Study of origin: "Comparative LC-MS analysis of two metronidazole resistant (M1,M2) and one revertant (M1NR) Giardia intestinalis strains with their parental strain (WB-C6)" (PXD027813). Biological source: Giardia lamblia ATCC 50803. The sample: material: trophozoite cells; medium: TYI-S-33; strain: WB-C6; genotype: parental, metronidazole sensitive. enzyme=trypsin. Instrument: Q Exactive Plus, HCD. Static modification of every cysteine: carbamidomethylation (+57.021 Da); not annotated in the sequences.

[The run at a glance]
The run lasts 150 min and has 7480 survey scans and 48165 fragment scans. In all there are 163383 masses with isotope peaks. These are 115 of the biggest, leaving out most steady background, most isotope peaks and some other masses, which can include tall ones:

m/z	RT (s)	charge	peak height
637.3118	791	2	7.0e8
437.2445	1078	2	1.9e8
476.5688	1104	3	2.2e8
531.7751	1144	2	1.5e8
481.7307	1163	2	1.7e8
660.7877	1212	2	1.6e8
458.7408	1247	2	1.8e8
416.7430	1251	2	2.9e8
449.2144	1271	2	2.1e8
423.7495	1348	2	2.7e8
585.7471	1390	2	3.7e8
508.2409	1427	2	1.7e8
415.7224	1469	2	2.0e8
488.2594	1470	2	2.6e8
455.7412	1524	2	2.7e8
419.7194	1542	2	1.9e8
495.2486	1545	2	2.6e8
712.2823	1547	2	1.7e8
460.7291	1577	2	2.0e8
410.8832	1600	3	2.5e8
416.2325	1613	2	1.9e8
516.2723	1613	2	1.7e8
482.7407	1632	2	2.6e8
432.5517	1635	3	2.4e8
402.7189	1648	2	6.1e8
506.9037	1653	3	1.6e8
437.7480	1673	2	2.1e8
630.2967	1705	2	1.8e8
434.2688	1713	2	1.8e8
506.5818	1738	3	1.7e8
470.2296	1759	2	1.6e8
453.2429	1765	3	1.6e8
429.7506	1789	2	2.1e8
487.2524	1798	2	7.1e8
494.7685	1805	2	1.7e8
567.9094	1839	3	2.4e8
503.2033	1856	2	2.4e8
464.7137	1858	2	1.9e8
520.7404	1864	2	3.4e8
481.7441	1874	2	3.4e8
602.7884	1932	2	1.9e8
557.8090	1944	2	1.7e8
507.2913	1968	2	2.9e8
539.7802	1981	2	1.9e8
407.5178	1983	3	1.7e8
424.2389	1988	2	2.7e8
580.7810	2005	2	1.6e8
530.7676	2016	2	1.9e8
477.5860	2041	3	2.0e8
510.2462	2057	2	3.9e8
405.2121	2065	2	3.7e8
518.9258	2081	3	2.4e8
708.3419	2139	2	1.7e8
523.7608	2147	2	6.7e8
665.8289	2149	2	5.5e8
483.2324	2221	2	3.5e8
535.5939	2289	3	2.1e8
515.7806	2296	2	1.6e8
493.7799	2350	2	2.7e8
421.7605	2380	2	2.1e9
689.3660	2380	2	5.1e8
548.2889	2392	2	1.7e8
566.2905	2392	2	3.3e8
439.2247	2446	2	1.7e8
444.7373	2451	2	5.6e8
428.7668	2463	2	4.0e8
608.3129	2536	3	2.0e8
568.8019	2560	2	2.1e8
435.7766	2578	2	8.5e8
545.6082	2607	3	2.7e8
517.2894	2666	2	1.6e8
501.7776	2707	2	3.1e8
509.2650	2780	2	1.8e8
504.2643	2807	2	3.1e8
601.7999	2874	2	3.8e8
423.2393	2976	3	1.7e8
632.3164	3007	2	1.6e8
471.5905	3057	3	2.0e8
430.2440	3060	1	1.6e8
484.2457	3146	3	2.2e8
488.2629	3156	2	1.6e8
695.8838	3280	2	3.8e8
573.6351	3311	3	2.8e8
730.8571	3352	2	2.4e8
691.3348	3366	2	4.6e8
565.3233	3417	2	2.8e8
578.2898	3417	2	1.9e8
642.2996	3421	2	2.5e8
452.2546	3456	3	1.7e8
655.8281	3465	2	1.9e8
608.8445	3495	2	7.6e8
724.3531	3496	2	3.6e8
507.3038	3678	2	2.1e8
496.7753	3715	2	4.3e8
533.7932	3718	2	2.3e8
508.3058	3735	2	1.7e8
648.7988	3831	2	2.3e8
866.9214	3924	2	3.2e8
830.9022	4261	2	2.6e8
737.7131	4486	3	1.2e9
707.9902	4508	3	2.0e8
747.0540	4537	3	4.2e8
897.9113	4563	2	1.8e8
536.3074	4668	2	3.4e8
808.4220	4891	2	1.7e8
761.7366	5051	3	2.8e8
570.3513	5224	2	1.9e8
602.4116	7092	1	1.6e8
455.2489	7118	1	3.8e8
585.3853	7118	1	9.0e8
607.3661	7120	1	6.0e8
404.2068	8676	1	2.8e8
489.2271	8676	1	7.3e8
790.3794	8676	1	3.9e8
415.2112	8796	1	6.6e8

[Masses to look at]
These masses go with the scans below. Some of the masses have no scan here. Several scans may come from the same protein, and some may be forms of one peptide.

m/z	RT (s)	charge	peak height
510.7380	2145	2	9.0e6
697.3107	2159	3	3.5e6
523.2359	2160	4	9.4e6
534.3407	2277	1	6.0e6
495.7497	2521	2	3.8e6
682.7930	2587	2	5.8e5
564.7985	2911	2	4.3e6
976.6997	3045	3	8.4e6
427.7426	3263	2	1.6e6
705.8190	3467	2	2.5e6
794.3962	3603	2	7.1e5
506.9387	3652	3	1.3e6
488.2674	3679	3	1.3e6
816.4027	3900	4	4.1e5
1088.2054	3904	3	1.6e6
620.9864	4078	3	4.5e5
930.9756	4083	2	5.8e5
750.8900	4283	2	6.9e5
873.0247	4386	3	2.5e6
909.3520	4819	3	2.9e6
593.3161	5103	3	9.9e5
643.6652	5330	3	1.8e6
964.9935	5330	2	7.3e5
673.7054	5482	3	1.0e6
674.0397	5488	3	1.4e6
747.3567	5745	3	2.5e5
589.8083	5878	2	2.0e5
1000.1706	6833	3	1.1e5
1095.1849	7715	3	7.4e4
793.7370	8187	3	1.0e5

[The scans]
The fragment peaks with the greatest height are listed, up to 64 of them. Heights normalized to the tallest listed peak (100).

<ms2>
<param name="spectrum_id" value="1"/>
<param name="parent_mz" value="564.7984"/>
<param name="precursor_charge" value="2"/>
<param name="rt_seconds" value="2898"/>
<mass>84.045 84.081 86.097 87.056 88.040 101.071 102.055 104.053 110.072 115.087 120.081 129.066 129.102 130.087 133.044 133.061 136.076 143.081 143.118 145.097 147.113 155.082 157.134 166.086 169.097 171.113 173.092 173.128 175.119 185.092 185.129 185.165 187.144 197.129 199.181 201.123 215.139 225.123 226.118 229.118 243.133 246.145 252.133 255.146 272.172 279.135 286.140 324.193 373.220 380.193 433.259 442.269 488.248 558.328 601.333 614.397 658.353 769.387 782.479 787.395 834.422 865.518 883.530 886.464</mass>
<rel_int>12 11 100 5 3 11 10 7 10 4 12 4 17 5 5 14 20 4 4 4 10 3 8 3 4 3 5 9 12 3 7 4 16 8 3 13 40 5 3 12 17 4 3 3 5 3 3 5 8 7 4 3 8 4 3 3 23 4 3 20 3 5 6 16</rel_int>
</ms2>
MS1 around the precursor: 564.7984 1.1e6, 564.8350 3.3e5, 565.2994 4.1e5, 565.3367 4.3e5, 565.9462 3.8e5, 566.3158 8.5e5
Fragment annotation:
175.119	y1 +R
272.172	y2 +P
373.220	y3 +T
488.248	y4 +D
601.333	y5 +I
658.353	y6 +G
787.395	y7 +E
886.464	y8 +V
243.133	b2 +EI
255.146	y2-NH3
769.387	y7-H2O
225.123	b2-H2O
324.193	b3-H2O
102.055	a1
215.139	a2
143.118	internal-GI-CO
171.113	internal-GI
201.123	internal-VE-CO
229.118	internal-VE
286.140	internal-VEG
84.045	imm. E-H2O
86.097	imm. L/I
88.040	imm. D
Call: EIVEGIDTPR [near certain]
From: Dynein-like protein (GL50803_0015460, A8BXI4)

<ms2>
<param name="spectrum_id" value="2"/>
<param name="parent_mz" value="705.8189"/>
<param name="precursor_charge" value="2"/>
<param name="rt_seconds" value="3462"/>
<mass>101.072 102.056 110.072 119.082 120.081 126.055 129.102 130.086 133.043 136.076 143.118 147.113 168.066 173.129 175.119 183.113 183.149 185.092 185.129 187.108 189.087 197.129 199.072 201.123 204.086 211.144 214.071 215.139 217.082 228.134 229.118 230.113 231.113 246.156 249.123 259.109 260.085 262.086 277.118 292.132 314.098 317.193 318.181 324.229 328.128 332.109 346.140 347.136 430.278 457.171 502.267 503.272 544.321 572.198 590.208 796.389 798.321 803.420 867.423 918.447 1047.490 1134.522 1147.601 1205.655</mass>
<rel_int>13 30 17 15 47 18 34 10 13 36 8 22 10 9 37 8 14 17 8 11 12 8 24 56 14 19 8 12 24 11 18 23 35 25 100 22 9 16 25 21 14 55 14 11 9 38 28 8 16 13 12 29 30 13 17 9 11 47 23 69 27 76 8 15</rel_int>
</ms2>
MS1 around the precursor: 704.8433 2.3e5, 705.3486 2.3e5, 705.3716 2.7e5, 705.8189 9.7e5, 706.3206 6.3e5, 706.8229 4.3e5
Fragment annotation:
175.119	y1 +R
246.156	y2 +A
317.193	y3 +A
430.278	y4 +I
544.321	y5 +N
803.420	y7 +VC
918.447	y8 +D
1047.490	y9 +E
1134.522	y10 +S
277.118	b2 +EF
259.109	b2-H2O
346.140	b3-H2O
590.208	b5-H2O
102.056	a1
249.123	a2
185.129	internal-IA
189.087	internal-SE-CO
199.072	internal-SE-H2O
217.082	internal-SE
228.134	internal-NI
314.098	internal-SED-H2O
332.109	internal-SED
120.081	imm. F
133.043	imm. C(cam)
Call: EFSEDVCNIAAR [near certain]
From: Outer-arm dynein gamma (GL50803_0016804B, A0A644EYZ9)

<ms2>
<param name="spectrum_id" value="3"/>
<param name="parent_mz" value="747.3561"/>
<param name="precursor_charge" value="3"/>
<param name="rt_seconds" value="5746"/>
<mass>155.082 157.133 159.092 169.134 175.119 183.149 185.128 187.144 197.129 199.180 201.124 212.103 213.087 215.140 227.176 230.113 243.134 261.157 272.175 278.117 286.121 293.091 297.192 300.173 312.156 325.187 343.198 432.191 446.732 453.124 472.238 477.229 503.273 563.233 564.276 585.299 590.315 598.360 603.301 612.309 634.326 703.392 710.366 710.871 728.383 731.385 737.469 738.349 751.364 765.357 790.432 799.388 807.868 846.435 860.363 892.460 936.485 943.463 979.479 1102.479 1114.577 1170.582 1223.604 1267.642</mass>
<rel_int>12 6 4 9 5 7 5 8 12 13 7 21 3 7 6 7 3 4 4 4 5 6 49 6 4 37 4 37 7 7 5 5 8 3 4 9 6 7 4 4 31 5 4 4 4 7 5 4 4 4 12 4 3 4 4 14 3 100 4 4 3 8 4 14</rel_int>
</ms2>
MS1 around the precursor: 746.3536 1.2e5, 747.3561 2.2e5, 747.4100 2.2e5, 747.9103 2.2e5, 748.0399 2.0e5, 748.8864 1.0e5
Fragment annotation:
175.119	y1 +R
585.299	y5
860.363	y7 +CD
1102.479	y9 +EL
1267.642	b11
Call: SQQDPENLLLELCDPSPER [toss-up]
From: Uncharacterized protein (GL50803_0041834, A8BVJ9), if the peptide is right

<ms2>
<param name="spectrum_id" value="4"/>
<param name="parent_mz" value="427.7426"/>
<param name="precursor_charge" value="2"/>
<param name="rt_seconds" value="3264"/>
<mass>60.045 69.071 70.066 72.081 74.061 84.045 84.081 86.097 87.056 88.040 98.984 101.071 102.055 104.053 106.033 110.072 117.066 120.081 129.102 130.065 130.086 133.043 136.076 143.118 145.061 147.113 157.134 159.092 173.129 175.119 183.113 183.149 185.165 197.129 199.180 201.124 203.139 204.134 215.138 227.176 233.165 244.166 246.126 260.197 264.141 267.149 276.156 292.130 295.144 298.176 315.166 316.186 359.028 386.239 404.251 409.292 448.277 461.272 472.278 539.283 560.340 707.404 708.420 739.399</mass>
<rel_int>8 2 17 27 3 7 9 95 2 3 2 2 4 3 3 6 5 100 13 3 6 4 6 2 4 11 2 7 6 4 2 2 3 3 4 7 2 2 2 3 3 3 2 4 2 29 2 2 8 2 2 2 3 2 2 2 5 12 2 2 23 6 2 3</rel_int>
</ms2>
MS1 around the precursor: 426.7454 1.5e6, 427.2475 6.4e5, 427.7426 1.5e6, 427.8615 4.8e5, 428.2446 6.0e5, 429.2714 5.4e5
Fragment annotation:
147.113	y1 +K
260.197	y2 +L
404.251	y4 +GS
461.272	y5 +G
560.340	y6 +V
707.404	y7 +F
295.144	b2 +FF
129.102	y1-H2O
130.086	y1-NH3
386.239	y4-H2O
267.149	a2
117.066	internal-GS-CO
145.061	internal-GS
173.129	internal-SL-CO
183.113	internal-SL-H2O
201.124	internal-SL
315.166	internal-GGSL
60.045	imm. S
72.081	imm. V
84.081	imm. K-NH3
86.097	imm. L/I
120.081	imm. F
Call: FFVGGSLK [near certain]
From: Dynein-like protein (GL50803_0015460, A8BXI4)

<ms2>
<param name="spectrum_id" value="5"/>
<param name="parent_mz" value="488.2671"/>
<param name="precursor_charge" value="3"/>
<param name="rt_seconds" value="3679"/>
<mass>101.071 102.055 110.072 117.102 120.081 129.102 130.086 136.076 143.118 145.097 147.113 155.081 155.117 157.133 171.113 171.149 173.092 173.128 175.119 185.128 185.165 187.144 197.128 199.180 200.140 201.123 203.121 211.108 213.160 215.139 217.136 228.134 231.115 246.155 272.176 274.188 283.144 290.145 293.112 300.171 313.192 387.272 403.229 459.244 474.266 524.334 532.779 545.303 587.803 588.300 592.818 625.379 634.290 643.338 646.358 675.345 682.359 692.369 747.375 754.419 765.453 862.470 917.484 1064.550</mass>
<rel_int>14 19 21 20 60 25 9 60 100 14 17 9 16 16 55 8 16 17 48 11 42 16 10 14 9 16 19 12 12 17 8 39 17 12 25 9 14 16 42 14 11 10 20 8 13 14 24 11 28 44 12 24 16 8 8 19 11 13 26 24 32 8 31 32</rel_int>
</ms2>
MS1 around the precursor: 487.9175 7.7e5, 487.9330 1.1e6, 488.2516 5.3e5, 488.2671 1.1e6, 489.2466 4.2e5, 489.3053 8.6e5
Fragment annotation:
175.119	y1 +R
274.188	y2 +V
387.272	y3 +L
524.334	y4 +H
625.379	y5 +T
313.192	y5²⁺
754.419	y6 +E
917.484	y7 +Y
459.244	y7²⁺
1064.550	y8 +F
532.779	y8²⁺
171.113	b2 +AV
545.303	b5 +VQF
587.803	y9-H2O²⁺
588.300	y9-NH3²⁺
143.118	a2
185.165	internal-LV-CO
200.140	internal-VQ-CO
213.160	internal-LV
228.134	internal-VQ
293.112	internal-YE
101.071	imm. Q
102.055	imm. E
110.072	imm. H
120.081	imm. F
136.076	imm. Y
Call: AVVQFYETHLVR at M+1 [near certain]
From: Outer-arm dynein gamma (GL50803_0016804B, A0A644EYZ9)

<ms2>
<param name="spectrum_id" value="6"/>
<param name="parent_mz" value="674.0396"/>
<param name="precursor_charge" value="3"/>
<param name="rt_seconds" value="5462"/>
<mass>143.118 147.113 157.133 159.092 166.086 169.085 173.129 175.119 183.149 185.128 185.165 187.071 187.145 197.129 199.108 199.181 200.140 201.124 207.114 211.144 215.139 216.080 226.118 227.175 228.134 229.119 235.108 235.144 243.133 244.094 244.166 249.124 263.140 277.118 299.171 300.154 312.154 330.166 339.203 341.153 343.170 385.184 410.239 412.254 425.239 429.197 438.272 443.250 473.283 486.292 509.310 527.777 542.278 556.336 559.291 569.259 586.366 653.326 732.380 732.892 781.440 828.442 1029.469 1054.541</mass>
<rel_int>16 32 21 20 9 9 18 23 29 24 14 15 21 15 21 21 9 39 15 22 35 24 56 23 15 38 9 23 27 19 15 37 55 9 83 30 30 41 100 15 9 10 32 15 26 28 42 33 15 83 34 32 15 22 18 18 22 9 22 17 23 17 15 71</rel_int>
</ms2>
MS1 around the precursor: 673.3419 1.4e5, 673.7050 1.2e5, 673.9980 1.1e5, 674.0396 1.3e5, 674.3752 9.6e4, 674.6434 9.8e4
Fragment annotation:
147.113	y1 +K
486.292	y4 +PLE
828.442	y7 +NEV
1054.541	y9 +PE
527.777	y9²⁺
732.380	y13²⁺
229.119	b2 +LD
330.166	b3 +T
443.250	b4 +L
556.336	b5 +I
781.440	b7 +PQ
312.154	b3-H2O
425.239	b4-H2O
201.124	a2
339.203	internal-IPQ
410.239	internal-PQLA
569.259	internal-PENEV
Call: LDTLIPQLAPENEVPLEK at M+1 [near certain]
From: Dynein-like protein (GL50803_0015460, A8BXI4)

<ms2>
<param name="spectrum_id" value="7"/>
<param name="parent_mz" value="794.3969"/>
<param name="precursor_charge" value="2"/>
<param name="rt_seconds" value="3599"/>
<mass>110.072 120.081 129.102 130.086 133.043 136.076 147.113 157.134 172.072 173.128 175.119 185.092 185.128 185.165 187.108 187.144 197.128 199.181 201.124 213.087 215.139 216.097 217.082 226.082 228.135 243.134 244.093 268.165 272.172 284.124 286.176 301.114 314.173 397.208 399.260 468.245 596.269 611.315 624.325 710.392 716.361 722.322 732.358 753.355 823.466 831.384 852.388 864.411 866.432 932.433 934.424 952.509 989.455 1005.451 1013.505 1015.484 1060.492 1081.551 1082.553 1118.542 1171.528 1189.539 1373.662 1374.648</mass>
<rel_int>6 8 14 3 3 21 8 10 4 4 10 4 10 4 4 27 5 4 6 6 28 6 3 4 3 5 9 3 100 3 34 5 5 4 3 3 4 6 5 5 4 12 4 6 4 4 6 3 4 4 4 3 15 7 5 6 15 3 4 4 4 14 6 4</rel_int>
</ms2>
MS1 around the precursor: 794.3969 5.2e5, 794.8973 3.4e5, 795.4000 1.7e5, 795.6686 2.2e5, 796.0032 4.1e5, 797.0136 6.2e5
Fragment annotation:
175.119	y1 +R
272.172	y2 +P
716.361	y6
831.384	y7 +D
932.433	y8 +T
989.455	y9 +G
1060.492	y10 +A
1189.539	y11 +E
1373.662	y13 +AI
215.139	b2 +TI
286.176	b3 +A
399.260	b4 +I
1171.528	y11-H2O
197.128	b2-H2O
268.165	b3-H2O
187.144	a2
157.134	internal-IA-CO
185.092	internal-DP-CO
185.128	internal-IA
213.087	internal-DP
217.082	internal-TD
243.134	internal-IE
314.173	internal-AIE
Call: TIAIEAGTDTDIDPR [near certain]
From: Dynein-like protein (GL50803_0015460, A8BXI4)

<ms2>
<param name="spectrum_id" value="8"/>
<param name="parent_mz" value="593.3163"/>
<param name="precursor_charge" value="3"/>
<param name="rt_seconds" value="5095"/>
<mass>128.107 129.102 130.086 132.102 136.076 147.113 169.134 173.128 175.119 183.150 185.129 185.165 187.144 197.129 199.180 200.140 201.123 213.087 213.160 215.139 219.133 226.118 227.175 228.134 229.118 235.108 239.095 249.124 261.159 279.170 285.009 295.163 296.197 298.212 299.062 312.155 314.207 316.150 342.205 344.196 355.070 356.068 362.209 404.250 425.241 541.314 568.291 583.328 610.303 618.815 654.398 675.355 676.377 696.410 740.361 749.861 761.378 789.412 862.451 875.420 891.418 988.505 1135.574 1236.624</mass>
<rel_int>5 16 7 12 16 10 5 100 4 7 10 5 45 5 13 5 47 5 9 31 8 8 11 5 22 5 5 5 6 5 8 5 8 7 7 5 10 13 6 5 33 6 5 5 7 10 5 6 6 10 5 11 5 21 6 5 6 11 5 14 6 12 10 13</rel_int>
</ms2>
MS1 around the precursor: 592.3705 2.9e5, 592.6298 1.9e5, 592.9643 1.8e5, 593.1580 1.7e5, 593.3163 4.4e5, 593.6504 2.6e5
Fragment annotation:
147.113	y1 +K
404.250	y3 +KE
761.378	y6 +NQD
875.420	y7 +N
988.505	y8 +L
1135.574	y9 +F
568.291	y9²⁺
1236.624	y10 +T
618.815	y10²⁺
675.355	y11²⁺ +L
789.412	y13²⁺ +DI
201.123	b2 +TV
316.150	b3 +D
129.102	y1-H2O
130.086	y1-NH3
610.303	y10-NH3²⁺
173.128	a2
342.205	internal-DIL
344.196	internal-LTF-H2O
362.209	internal-LTF
Call: TVDILTFLNNQDKEK [near certain]
From: Outer-arm dynein gamma (GL50803_0016804B, A0A644EYZ9)

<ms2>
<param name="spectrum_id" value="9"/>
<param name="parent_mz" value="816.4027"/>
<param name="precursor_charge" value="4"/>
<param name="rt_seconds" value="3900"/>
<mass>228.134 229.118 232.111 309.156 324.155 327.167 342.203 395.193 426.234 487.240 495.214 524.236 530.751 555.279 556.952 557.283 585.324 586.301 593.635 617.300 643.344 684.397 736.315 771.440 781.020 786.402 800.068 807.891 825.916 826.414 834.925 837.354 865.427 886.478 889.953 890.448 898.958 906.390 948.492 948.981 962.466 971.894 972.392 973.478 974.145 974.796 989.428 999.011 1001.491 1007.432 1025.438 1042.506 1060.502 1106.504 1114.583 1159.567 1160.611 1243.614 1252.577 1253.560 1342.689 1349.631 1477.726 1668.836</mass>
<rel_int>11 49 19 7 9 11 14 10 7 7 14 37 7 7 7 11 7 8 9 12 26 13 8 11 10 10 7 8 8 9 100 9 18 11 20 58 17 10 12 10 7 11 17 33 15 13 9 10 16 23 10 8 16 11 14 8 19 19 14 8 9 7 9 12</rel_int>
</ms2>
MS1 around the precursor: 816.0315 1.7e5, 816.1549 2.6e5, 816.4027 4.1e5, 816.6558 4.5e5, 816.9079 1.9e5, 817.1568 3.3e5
Fragment annotation:
643.344	y6
771.440	y7 +K
886.478	y8 +D
1001.491	y9 +D
1114.583	y10 +L
1243.614	y11 +E
1342.689	y12 +V
786.402	y14²⁺ +TQ
1668.836	y15 +P
834.925	y15²⁺
556.952	y15³⁺
898.958	y16²⁺ +Q
948.492	y17²⁺ +V
999.011	y18²⁺ +T
974.145	y27³⁺
229.118	b2 +EV
342.203	b3 +I
865.427	b8
962.466	b9 +P
825.916	y15-H2O²⁺
826.414	y15-NH3²⁺
889.953	y16-H2O²⁺
890.448	y16-NH3²⁺
228.134	internal-VQ
309.156	internal-QPT-H2O
324.155	internal-PPE
327.167	internal-QPT
395.193	internal-PPEA
426.234	internal-TVQP
524.236	internal-PPEAE
555.279	internal-PTQVE
557.283	y15³⁺ M+1
Call: EVIPPEAEPDTSTVQPTQVELDDKPAEQAK at M+1 [near certain]
From: Dynein-like protein (GL50803_0015460, A8BXI4)

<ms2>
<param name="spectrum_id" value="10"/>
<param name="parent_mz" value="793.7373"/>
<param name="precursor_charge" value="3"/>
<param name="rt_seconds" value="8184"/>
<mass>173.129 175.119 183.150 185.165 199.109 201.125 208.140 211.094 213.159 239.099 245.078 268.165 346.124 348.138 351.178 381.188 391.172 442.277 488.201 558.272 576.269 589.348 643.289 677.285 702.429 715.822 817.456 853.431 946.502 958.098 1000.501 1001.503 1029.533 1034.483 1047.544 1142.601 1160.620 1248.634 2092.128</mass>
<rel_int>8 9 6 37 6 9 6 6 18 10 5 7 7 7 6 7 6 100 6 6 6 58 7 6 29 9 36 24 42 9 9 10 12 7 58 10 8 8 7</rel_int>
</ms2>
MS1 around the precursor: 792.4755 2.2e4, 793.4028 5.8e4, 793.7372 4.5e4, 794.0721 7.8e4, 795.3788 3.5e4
Fragment annotation:
175.119	y1 +R
442.277	y4 +PGL
589.348	y5 +F
702.429	y6 +L
817.456	y7 +D
946.502	y8 +E
1047.544	y9 +T
1160.620	y10 +L
213.159	b2 +LV
643.289	b6
853.431	b8 +PL
1000.501	b9 +F
1029.533	y9-H2O
1142.601	y10-H2O
185.165	a2
173.129	internal-SL-CO
201.125	internal-SL
245.078	internal-DE
268.165	internal-PGL
346.124	internal-TED
1001.503	b9 M+1
Call: LVDEDAPLFMSLTEDLFPGLR at M+1 [near certain]
From: Outer-arm dynein gamma (GL50803_0016804B, A0A644EYZ9)

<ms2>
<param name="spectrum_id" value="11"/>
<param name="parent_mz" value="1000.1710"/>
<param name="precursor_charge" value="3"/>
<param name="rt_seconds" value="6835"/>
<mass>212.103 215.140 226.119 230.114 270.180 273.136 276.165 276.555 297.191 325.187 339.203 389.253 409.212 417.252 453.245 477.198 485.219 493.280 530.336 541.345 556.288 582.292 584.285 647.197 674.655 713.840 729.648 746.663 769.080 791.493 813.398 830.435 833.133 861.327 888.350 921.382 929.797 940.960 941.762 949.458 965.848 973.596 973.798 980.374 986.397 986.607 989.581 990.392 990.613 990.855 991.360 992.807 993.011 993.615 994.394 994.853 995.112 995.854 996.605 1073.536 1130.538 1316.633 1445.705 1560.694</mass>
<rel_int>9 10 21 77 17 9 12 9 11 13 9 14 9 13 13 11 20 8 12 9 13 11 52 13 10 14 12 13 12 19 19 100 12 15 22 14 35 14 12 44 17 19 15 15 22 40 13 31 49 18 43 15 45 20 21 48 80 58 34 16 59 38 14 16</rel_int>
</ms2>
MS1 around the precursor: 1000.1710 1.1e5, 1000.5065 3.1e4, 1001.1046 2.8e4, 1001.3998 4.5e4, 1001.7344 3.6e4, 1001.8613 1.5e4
Fragment annotation:
276.165	y2 +TR
389.253	y3 +L
830.435	y7
1073.536	y9 +DQ
1130.538	y10 +G
1316.633	y11 +W
949.458	y16²⁺
270.180	b3 +GLV
417.252	b4 +F
530.336	b5 +I
813.398	y7-NH3
940.960	y16-NH3²⁺
325.187	internal-NIP
339.203	internal-IPQ
453.245	internal-NIPQ
582.292	internal-PQINE
Call: GLVFIDEVNIPQINEWGDQPTNELTR at M+1 [very likely]
From: Outer-arm dynein gamma (GL50803_0016804B, A0A644EYZ9)

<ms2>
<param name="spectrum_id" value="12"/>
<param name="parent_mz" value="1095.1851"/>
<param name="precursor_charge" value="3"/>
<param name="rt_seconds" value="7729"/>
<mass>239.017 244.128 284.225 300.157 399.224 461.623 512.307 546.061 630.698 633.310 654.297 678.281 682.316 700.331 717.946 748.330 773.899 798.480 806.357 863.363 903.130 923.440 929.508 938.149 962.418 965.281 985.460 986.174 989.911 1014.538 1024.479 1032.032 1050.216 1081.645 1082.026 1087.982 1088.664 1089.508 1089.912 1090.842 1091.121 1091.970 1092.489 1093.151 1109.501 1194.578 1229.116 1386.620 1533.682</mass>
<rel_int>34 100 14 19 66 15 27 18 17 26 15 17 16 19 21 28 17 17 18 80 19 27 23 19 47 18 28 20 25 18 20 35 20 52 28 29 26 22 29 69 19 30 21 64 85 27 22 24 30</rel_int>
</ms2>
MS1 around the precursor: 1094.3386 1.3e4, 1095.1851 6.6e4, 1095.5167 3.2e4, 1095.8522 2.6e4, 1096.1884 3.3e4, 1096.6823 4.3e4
Fragment annotation:
633.310	y5
748.330	y6 +D
863.363	y7 +D
1109.501	y9 +FV
1533.682	y12 +FNY
399.224	b4
512.307	b5 +L
300.157	internal-LDA
Call: AVLDLPTLDASNPNDNVFNYFVDDTGNWR at M+1 [very likely]
From: Outer-arm dynein gamma (GL50803_0016804B, A0A644EYZ9)

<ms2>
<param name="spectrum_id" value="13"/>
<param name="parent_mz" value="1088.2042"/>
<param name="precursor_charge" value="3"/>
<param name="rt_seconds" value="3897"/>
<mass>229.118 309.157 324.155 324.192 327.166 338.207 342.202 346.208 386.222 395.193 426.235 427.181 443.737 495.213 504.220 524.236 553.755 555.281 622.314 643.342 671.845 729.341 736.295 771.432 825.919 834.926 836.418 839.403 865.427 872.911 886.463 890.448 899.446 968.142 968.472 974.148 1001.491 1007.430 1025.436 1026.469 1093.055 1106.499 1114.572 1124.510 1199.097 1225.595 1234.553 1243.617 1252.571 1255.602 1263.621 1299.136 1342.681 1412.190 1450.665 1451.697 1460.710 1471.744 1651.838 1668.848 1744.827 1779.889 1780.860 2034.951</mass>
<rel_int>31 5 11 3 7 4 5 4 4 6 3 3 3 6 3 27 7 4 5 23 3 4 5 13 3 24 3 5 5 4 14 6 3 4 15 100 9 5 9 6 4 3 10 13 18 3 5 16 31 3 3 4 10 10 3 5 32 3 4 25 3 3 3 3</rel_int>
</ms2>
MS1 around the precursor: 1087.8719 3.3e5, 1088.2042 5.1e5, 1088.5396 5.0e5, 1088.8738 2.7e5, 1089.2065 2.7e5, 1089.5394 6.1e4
Fragment annotation:
346.208	y3 +QAK
643.342	y6 +PAE
771.432	y7 +K
386.222	y7²⁺
886.463	y8 +D
443.737	y8²⁺
1001.491	y9 +D
1114.572	y10 +L
1243.617	y11 +E
622.314	y11²⁺
1342.681	y12 +V
671.845	y12²⁺
1668.848	y15 +PTQ
834.926	y15²⁺
1093.055	y20²⁺
1199.097	y22²⁺ +PD
1263.621	y23²⁺ +E
1299.136	y24²⁺ +A
1412.190	y26²⁺ +PE
1460.710	y27²⁺ +P
974.148	y27³⁺
229.118	b2 +EV
342.202	b3 +I
865.427	b8
1225.595	y11-H2O
1651.838	y15-NH3
825.919	y15-H2O²⁺
1779.889	y16-NH3
890.448	y16-NH3²⁺
1451.697	y27-H2O²⁺
324.192	b3-H2O
309.157	internal-QPT-H2O
324.155	internal-PPE
327.166	internal-QPT
395.193	internal-PPEA
426.235	internal-TVQP
427.181	internal-PEAE
524.236	internal-PPEAE
555.281	internal-PTQVE
Call: EVIPPEAEPDTSTVQPTQVELDDKPAEQAK at M+1 [near certain]
From: Dynein-like protein (GL50803_0015460, A8BXI4)

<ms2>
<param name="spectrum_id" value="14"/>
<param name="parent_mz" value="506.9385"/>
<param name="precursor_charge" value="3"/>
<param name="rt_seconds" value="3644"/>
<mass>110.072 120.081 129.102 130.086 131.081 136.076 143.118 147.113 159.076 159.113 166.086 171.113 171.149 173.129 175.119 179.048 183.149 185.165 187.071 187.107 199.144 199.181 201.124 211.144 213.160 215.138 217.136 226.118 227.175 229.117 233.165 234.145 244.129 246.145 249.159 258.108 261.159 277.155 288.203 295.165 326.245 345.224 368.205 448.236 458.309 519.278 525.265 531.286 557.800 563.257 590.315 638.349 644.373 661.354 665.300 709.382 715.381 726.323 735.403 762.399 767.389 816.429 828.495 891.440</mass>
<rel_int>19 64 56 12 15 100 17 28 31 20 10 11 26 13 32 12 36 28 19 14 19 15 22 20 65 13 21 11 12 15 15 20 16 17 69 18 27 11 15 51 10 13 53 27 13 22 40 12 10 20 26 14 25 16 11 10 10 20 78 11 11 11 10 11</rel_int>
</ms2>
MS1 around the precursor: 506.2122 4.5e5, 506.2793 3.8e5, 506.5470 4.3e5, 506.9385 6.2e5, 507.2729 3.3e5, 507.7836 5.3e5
Fragment annotation:
147.113	y1 +K
234.145	y2 +S
448.236	y4 +DV
519.278	y5 +A
590.315	y6 +A
661.354	y7 +A
762.399	y8 +T
891.440	y9 +E
709.382	y14²⁺
159.076	b2 +TG
129.102	y1-H2O
130.086	y1-NH3
131.081	a2
Call: TGLDKLETAAADVSK [near certain]
From: Outer-arm dynein gamma (GL50803_0016804B, A0A644EYZ9)

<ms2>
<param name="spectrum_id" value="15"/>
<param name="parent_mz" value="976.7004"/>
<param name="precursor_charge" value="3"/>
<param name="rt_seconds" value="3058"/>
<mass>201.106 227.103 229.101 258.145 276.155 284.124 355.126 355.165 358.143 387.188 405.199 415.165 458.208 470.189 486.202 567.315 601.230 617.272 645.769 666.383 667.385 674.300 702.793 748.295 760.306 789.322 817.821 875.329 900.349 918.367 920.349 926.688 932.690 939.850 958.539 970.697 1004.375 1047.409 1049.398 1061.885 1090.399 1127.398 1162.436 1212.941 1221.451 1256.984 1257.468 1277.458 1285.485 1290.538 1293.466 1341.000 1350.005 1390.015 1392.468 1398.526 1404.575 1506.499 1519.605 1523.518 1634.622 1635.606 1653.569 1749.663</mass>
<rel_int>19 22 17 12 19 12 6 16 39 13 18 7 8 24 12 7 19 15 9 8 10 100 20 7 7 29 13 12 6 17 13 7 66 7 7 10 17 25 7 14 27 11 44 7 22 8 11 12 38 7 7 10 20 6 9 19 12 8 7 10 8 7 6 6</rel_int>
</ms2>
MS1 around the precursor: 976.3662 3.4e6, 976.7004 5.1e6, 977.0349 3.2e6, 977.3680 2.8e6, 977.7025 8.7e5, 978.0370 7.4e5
Fragment annotation: -
Call: no peptide assigned

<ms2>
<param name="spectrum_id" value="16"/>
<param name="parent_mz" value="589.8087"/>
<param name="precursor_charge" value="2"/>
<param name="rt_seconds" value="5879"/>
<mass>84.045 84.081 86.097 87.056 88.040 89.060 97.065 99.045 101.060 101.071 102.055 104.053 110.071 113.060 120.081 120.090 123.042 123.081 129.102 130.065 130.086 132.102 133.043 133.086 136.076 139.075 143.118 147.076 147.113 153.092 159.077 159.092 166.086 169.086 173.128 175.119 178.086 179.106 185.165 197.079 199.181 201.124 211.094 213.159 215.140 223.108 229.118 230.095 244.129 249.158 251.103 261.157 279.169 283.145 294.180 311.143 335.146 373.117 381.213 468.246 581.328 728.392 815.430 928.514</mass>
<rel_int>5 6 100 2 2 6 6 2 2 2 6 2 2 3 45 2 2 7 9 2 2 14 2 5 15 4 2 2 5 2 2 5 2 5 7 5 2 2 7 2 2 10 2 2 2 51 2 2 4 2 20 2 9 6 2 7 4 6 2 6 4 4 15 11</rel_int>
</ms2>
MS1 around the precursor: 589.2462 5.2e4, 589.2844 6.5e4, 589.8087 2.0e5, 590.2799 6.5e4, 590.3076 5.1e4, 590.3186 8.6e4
Fragment annotation:
147.113	y1 +K
294.180	y2 +F
381.213	y3 +S
468.246	y4 +S
581.328	y5 +L
728.392	y6 +F
815.430	y7 +S
928.514	y8 +L
251.103	b2 +SY
129.102	y1-H2O
130.086	y1-NH3
223.108	a2
173.128	internal-LS-CO
201.124	internal-LS
84.081	imm. K-NH3
86.097	imm. L/I
120.081	imm. F
136.076	imm. Y
Call: SYLSFLSSFK [near certain]
From: Outer-arm dynein gamma (GL50803_0016804B, A0A644EYZ9)

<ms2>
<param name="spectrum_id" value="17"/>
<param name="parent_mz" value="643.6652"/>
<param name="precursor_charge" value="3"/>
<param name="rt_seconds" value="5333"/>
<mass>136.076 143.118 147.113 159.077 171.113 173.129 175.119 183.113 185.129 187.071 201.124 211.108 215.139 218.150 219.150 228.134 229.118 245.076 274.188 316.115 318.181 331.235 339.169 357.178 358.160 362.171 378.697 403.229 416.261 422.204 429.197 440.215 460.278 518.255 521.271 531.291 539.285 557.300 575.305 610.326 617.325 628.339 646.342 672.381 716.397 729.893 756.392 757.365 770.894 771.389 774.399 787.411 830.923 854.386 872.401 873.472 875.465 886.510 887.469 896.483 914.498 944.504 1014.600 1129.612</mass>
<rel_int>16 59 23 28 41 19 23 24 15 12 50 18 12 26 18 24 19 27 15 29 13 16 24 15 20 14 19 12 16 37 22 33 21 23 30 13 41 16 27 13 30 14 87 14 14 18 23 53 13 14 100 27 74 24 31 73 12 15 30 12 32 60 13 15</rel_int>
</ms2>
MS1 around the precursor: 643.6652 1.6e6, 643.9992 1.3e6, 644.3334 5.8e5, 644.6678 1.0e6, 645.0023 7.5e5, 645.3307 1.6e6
Fragment annotation:
147.113	y1 +K
218.150	y2 +A
331.235	y3 +I
460.278	y4 +E
575.305	y5 +D
646.342	y6 +A
774.399	y7 +Q
873.472	y8 +V
944.504	y9 +A
229.118	b2 +EV
357.178	b3 +Q
557.300	b5 +TV
872.401	b8 +ADE
756.392	y7-H2O
378.697	y7-H2O²⁺
211.108	b2-H2O
339.169	b3-H2O
440.215	b4-H2O
539.285	b5-H2O
610.326	b6-H2O
854.386	b8-H2O
201.124	a2
143.118	internal-VA-CO
159.077	internal-AD-CO
171.113	internal-VA
185.129	internal-LA
187.071	internal-AD
228.134	internal-VQ
245.076	internal-DE
316.115	internal-ADE
358.160	internal-DEL
429.197	internal-ADEL
Call: EVQTVADELAVQADEIAK [near certain]
From: Outer-arm dynein gamma (GL50803_0016804B, A0A644EYZ9)

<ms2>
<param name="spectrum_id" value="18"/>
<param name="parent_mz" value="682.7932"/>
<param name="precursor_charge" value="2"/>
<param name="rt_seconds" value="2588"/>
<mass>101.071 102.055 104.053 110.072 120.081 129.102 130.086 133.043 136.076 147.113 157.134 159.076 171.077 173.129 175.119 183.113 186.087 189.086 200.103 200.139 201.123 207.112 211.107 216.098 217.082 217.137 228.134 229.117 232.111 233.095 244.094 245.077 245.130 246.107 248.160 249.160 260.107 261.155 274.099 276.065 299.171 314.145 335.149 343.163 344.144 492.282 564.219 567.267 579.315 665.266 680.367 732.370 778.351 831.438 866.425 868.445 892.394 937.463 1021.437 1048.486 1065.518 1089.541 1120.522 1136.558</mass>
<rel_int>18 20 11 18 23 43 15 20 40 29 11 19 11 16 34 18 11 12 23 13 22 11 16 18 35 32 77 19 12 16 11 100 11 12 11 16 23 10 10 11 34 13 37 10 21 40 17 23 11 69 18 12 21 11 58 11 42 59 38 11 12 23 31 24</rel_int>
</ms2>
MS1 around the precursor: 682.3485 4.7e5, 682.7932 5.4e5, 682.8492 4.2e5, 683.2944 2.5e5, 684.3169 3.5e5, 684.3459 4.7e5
Fragment annotation:
175.119	y1 +R
335.149	y2 +C
564.219	y4 +ND
665.266	y5 +T
778.351	y6 +I
892.394	y7 +N
1021.437	y8 +E
245.077	b2 +DE
344.144	b3 +V
217.082	a2
343.163	internal-VEN
102.055	imm. E
133.043	imm. C(cam)
Call: DEVENITNDCR [near certain]
From: Outer-arm dynein gamma (GL50803_0016804B, A0A644EYZ9)

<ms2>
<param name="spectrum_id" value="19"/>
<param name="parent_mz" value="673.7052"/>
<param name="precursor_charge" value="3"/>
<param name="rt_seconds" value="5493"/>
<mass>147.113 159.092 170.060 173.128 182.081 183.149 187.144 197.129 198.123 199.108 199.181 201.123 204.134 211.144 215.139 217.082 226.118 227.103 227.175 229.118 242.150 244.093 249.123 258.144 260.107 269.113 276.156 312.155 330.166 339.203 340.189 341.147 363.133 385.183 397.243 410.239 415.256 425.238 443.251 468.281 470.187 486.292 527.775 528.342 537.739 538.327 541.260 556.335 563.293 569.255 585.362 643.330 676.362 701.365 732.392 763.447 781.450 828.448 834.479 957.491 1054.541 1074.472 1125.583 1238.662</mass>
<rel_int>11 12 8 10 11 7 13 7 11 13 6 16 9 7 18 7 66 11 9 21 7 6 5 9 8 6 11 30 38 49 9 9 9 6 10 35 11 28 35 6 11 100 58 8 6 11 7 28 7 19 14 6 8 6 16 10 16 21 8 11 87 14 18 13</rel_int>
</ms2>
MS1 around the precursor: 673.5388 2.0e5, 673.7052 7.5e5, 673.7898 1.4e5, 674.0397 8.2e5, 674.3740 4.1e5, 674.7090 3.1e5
Fragment annotation:
147.113	y1 +K
276.156	y2 +E
486.292	y4 +PL
585.362	y5 +V
828.448	y7 +NE
957.491	y8 +E
1054.541	y9 +P
527.775	y9²⁺
1125.583	y10 +A
563.293	y10²⁺
1238.662	y11 +L
732.392	y13²⁺ +PQ
229.118	b2 +LD
330.166	b3 +T
443.251	b4 +L
556.335	b5 +I
781.450	b7 +PQ
258.144	y2-H2O
468.281	y4-H2O
312.155	b3-H2O
425.238	b4-H2O
538.327	b5-H2O
201.123	a2
415.256	a4
528.342	a5
183.149	internal-IP-CO
187.144	internal-TL-CO
197.129	internal-VP
198.123	internal-PQ-CO
199.108	internal-PE-CO
199.181	internal-LI-CO
211.144	internal-IP
215.139	internal-TL
217.082	internal-DT
226.118	internal-PQ
227.103	internal-PE
227.175	internal-LI
242.150	internal-QL
244.093	internal-EN
339.203	internal-IPQ
340.189	internal-PLE
341.147	internal-PEN
410.239	internal-PQLA
470.187	internal-PENE
569.255	internal-PENEV
Call: LDTLIPQLAPENEVPLEK [near certain]
From: Dynein-like protein (GL50803_0015460, A8BXI4)

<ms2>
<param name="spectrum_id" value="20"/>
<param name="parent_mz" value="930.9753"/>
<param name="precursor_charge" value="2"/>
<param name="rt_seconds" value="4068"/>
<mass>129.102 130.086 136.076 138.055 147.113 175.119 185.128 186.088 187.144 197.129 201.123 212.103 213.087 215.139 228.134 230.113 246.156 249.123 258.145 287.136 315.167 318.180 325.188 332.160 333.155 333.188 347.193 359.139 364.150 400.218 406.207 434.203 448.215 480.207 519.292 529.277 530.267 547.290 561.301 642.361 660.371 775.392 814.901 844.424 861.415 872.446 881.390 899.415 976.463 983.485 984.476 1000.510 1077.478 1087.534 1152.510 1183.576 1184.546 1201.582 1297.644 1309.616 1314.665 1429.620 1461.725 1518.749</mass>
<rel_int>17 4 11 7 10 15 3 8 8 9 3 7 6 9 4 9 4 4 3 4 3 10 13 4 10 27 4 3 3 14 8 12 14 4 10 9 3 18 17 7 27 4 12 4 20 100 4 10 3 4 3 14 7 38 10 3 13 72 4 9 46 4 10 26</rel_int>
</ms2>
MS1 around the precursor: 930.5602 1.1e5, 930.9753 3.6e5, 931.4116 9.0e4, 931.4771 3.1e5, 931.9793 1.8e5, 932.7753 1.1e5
Fragment annotation:
175.119	y1 +R
246.156	y2 +A
333.188	y3 +S
448.215	y4 +D
561.301	y5 +I
775.392	y7 +DV
872.446	y8 +P
1000.510	y9 +Q
1087.534	y10 +S
1314.665	y12 +IN
1461.725	y13 +F
1518.749	y14 +G
215.139	b2 +IT
400.218	b4 +QG
547.290	b5 +F
660.371	b6 +I
1201.582	b11
983.485	y9-NH3
1297.644	y12-NH3
814.901	y15-H2O²⁺
197.129	b2-H2O
325.188	b3-H2O
529.277	b5-H2O
642.361	b6-H2O
844.424	b8-NH3
1183.576	b11-H2O
187.144	a2
519.292	a5
186.088	internal-QG
212.103	internal-TQ-H2O
213.087	internal-PD
228.134	internal-IN
230.113	internal-TQ
287.136	internal-TQG
315.167	internal-INS
318.180	internal-GFI
333.155	internal-QGF
434.203	internal-TQGF
Call: ITQGFINSQPDVIDSAR [near certain]
From: Outer-arm dynein gamma (GL50803_0016804B, A0A644EYZ9)

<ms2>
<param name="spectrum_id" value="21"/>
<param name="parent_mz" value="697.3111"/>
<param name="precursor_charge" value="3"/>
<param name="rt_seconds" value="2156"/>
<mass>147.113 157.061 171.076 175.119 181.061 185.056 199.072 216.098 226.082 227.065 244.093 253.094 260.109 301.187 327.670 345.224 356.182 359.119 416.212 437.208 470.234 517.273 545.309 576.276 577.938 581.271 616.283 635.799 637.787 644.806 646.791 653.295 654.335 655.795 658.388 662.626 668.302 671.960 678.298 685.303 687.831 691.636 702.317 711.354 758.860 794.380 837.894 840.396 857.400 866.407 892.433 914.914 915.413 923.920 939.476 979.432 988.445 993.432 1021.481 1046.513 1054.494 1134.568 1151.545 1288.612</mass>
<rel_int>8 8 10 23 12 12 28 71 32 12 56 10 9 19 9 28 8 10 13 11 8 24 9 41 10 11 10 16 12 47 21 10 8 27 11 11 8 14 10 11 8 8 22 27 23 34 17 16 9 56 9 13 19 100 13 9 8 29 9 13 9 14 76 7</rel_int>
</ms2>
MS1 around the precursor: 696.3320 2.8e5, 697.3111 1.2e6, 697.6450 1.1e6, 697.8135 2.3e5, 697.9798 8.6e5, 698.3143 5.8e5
Fragment annotation:
175.119	y1 +R
345.224	y3 +AV
517.273	y5 +GD
654.335	y6 +H
327.670	y6²⁺
711.354	y7 +G
356.182	y7²⁺
840.396	y8 +E
470.234	y9²⁺ +V
1054.494	y10 +D
1151.545	y11 +P
576.276	y11²⁺
1288.612	y12 +H
644.806	y12²⁺
702.317	y13²⁺ +D
758.860	y14²⁺ +L
794.380	y15²⁺ +A
837.894	y16²⁺ +S
866.407	y17²⁺ +G
577.938	y17³⁺
923.920	y18²⁺ +D
616.283	y18³⁺
988.445	y19²⁺ +E
244.093	b2 +NE
359.119	b3 +D
635.799	y12-H2O²⁺
857.400	y17-H2O²⁺
914.914	y18-H2O²⁺
915.413	y18-NH3²⁺
979.432	y19-H2O²⁺
226.082	b2-H2O
227.065	b2-NH3
216.098	a2
691.636	parent-NH3³⁺
253.094	internal-DH
Call: NEDGSALDHPDVEGHGDAVR [near certain]
From: Dynein-like protein (GL50803_0015460, A8BXI4)

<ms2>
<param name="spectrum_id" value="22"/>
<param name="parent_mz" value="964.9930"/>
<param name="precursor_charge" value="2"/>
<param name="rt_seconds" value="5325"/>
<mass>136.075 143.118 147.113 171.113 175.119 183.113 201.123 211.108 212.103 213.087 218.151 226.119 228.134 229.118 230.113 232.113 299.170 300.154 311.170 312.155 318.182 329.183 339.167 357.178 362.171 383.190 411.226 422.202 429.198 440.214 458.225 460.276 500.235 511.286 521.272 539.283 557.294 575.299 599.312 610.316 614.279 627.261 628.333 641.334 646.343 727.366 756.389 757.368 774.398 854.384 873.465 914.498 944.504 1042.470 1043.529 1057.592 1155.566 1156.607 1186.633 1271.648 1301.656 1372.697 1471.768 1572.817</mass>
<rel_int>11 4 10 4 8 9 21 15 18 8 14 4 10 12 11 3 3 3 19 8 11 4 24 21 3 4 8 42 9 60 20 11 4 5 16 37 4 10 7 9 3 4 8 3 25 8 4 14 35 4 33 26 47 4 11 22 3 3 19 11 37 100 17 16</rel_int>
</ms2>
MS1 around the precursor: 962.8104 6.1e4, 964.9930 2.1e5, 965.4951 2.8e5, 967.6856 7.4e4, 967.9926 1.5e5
The same neutral mass as scan 17, in a different charge state and at about the same time. The peaks in common include that scan's y1, y2, y4, y5, y6, y7, y8 and y9.
Fragment annotation:
147.113	y1 +K
218.151	y2 +A
460.276	y4 +EI
575.299	y5 +D
646.343	y6 +A
774.398	y7 +Q
873.465	y8 +V
944.504	y9 +A
1057.592	y10 +L
1186.633	y11 +E
1301.656	y12 +D
1372.697	y13 +A
1471.768	y14 +V
1572.817	y15 +T
229.118	b2 +EV
357.178	b3 +Q
458.225	b4 +T
557.294	b5 +V
628.333	b6 +A
756.389	y7-H2O
757.368	y7-NH3
211.108	b2-H2O
339.167	b3-H2O
440.214	b4-H2O
539.283	b5-H2O
610.316	b6-H2O
854.384	b8-H2O
201.123	a2
329.183	a3
143.118	internal-VA-CO
171.113	internal-VA
212.103	internal-QT-H2O
228.134	internal-VQ
230.113	internal-QT
299.170	internal-AVQ
429.198	internal-ADEL
Call: EVQTVADELAVQADEIAK [near certain]
From: Outer-arm dynein gamma (GL50803_0016804B, A0A644EYZ9)

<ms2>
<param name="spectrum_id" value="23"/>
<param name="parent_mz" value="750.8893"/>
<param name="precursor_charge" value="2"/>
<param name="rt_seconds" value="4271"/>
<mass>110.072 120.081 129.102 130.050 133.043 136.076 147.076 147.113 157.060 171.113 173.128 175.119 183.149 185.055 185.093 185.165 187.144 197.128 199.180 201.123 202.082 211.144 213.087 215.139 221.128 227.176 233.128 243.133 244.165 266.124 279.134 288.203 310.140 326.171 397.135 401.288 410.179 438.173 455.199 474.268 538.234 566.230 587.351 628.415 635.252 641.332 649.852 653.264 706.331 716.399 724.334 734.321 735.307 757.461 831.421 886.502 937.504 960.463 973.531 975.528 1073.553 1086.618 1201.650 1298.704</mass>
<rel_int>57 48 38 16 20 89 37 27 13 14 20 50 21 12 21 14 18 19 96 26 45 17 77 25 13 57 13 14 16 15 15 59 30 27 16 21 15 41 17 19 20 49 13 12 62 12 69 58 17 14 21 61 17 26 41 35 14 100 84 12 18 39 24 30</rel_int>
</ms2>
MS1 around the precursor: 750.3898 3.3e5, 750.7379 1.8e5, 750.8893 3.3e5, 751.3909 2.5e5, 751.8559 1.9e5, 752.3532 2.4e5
Fragment annotation:
175.119	y1 +R
288.203	y2 +L
401.288	y3 +L
628.415	y5 +NI
757.461	y6 +E
886.502	y7 +E
973.531	y8 +S
1086.618	y9 +L
1201.650	y10 +D
1298.704	y11 +P
649.852	y11²⁺
202.082	b2 +SN
641.332	y11-NH3²⁺
185.055	b2-NH3
397.135	b4-NH3
326.171	internal-PDL
Call: SNPDLSEENILLR at M+1 [near certain]
From: Outer-arm dynein gamma (GL50803_0016804B, A0A644EYZ9)

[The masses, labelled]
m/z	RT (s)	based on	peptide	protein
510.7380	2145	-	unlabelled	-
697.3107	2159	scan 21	NEDGSALDHPDVEGHGDAVR	Dynein-like protein (A8BXI4)
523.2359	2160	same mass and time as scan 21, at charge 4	NEDGSALDHPDVEGHGDAVR	Dynein-like protein (A8BXI4)
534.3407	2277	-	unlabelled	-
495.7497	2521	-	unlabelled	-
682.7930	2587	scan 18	DEVENITNDCR	Outer-arm dynein gamma (A0A644EYZ9)
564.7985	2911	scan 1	EIVEGIDTPR	Dynein-like protein (A8BXI4)
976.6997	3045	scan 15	unlabelled	-
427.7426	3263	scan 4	FFVGGSLK	Dynein-like protein (A8BXI4)
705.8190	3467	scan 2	EFSEDVCNIAAR	Outer-arm dynein gamma (A0A644EYZ9)
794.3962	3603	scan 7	TIAIEAGTDTDIDPR	Dynein-like protein (A8BXI4)
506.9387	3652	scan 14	TGLDKLETAAADVSK	Outer-arm dynein gamma (A0A644EYZ9)
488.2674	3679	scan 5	AVVQFYETHLVR at M+1	Outer-arm dynein gamma (A0A644EYZ9)
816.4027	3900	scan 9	EVIPPEAEPDTSTVQPTQVELDDKPAEQAK at M+1	Dynein-like protein (A8BXI4)
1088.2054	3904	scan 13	EVIPPEAEPDTSTVQPTQVELDDKPAEQAK at M+1	Dynein-like protein (A8BXI4)
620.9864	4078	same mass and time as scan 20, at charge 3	ITQGFINSQPDVIDSAR	Outer-arm dynein gamma (A0A644EYZ9)
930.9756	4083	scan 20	ITQGFINSQPDVIDSAR	Outer-arm dynein gamma (A0A644EYZ9)
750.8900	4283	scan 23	SNPDLSEENILLR at M+1	Outer-arm dynein gamma (A0A644EYZ9)
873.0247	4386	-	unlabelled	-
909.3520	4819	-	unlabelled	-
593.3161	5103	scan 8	TVDILTFLNNQDKEK	Outer-arm dynein gamma (A0A644EYZ9)
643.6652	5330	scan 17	EVQTVADELAVQADEIAK	Outer-arm dynein gamma (A0A644EYZ9)
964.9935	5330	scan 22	EVQTVADELAVQADEIAK	Outer-arm dynein gamma (A0A644EYZ9)
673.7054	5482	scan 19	LDTLIPQLAPENEVPLEK	Dynein-like protein (A8BXI4)
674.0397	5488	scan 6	LDTLIPQLAPENEVPLEK at M+1	Dynein-like protein (A8BXI4)
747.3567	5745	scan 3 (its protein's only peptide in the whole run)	SQQDPENLLLELCDPSPER (uncertain)	Uncharacterized protein (A8BVJ9), if the peptide is right (rests on one peptide)
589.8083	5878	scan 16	SYLSFLSSFK	Outer-arm dynein gamma (A0A644EYZ9)
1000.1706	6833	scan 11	GLVFIDEVNIPQINEWGDQPTNELTR at M+1	Outer-arm dynein gamma (A0A644EYZ9)
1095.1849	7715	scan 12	AVLDLPTLDASNPNDNVFNYFVDDTGNWR at M+1	Outer-arm dynein gamma (A0A644EYZ9)
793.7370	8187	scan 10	LVDEDAPLFMSLTEDLFPGLR at M+1	Outer-arm dynein gamma (A0A644EYZ9)

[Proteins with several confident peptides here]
- Scans 1, 4, 6, 7, 9, 13, 19 and 21: 6 peptides of Dynein-like protein (GL50803_0015460, A8BXI4). These scans cover residues 84-119, 150-164, 225-254 and 305-324 of its 467 residues.
- Scans 2, 5, 8, 10, 11, 12, 14, 16, 17, 18, 20, 22 and 23: 12 peptides of Outer-arm dynein gamma (GL50803_0016804B, A0A644EYZ9). These scans cover residues 66-78, 88-108, 139-150, 466-494, 551-565, 606-631, 708-719, 754-770, 1017-1027, 1154-1163, 1182-1196 and 1235-1252 of its 2676 residues.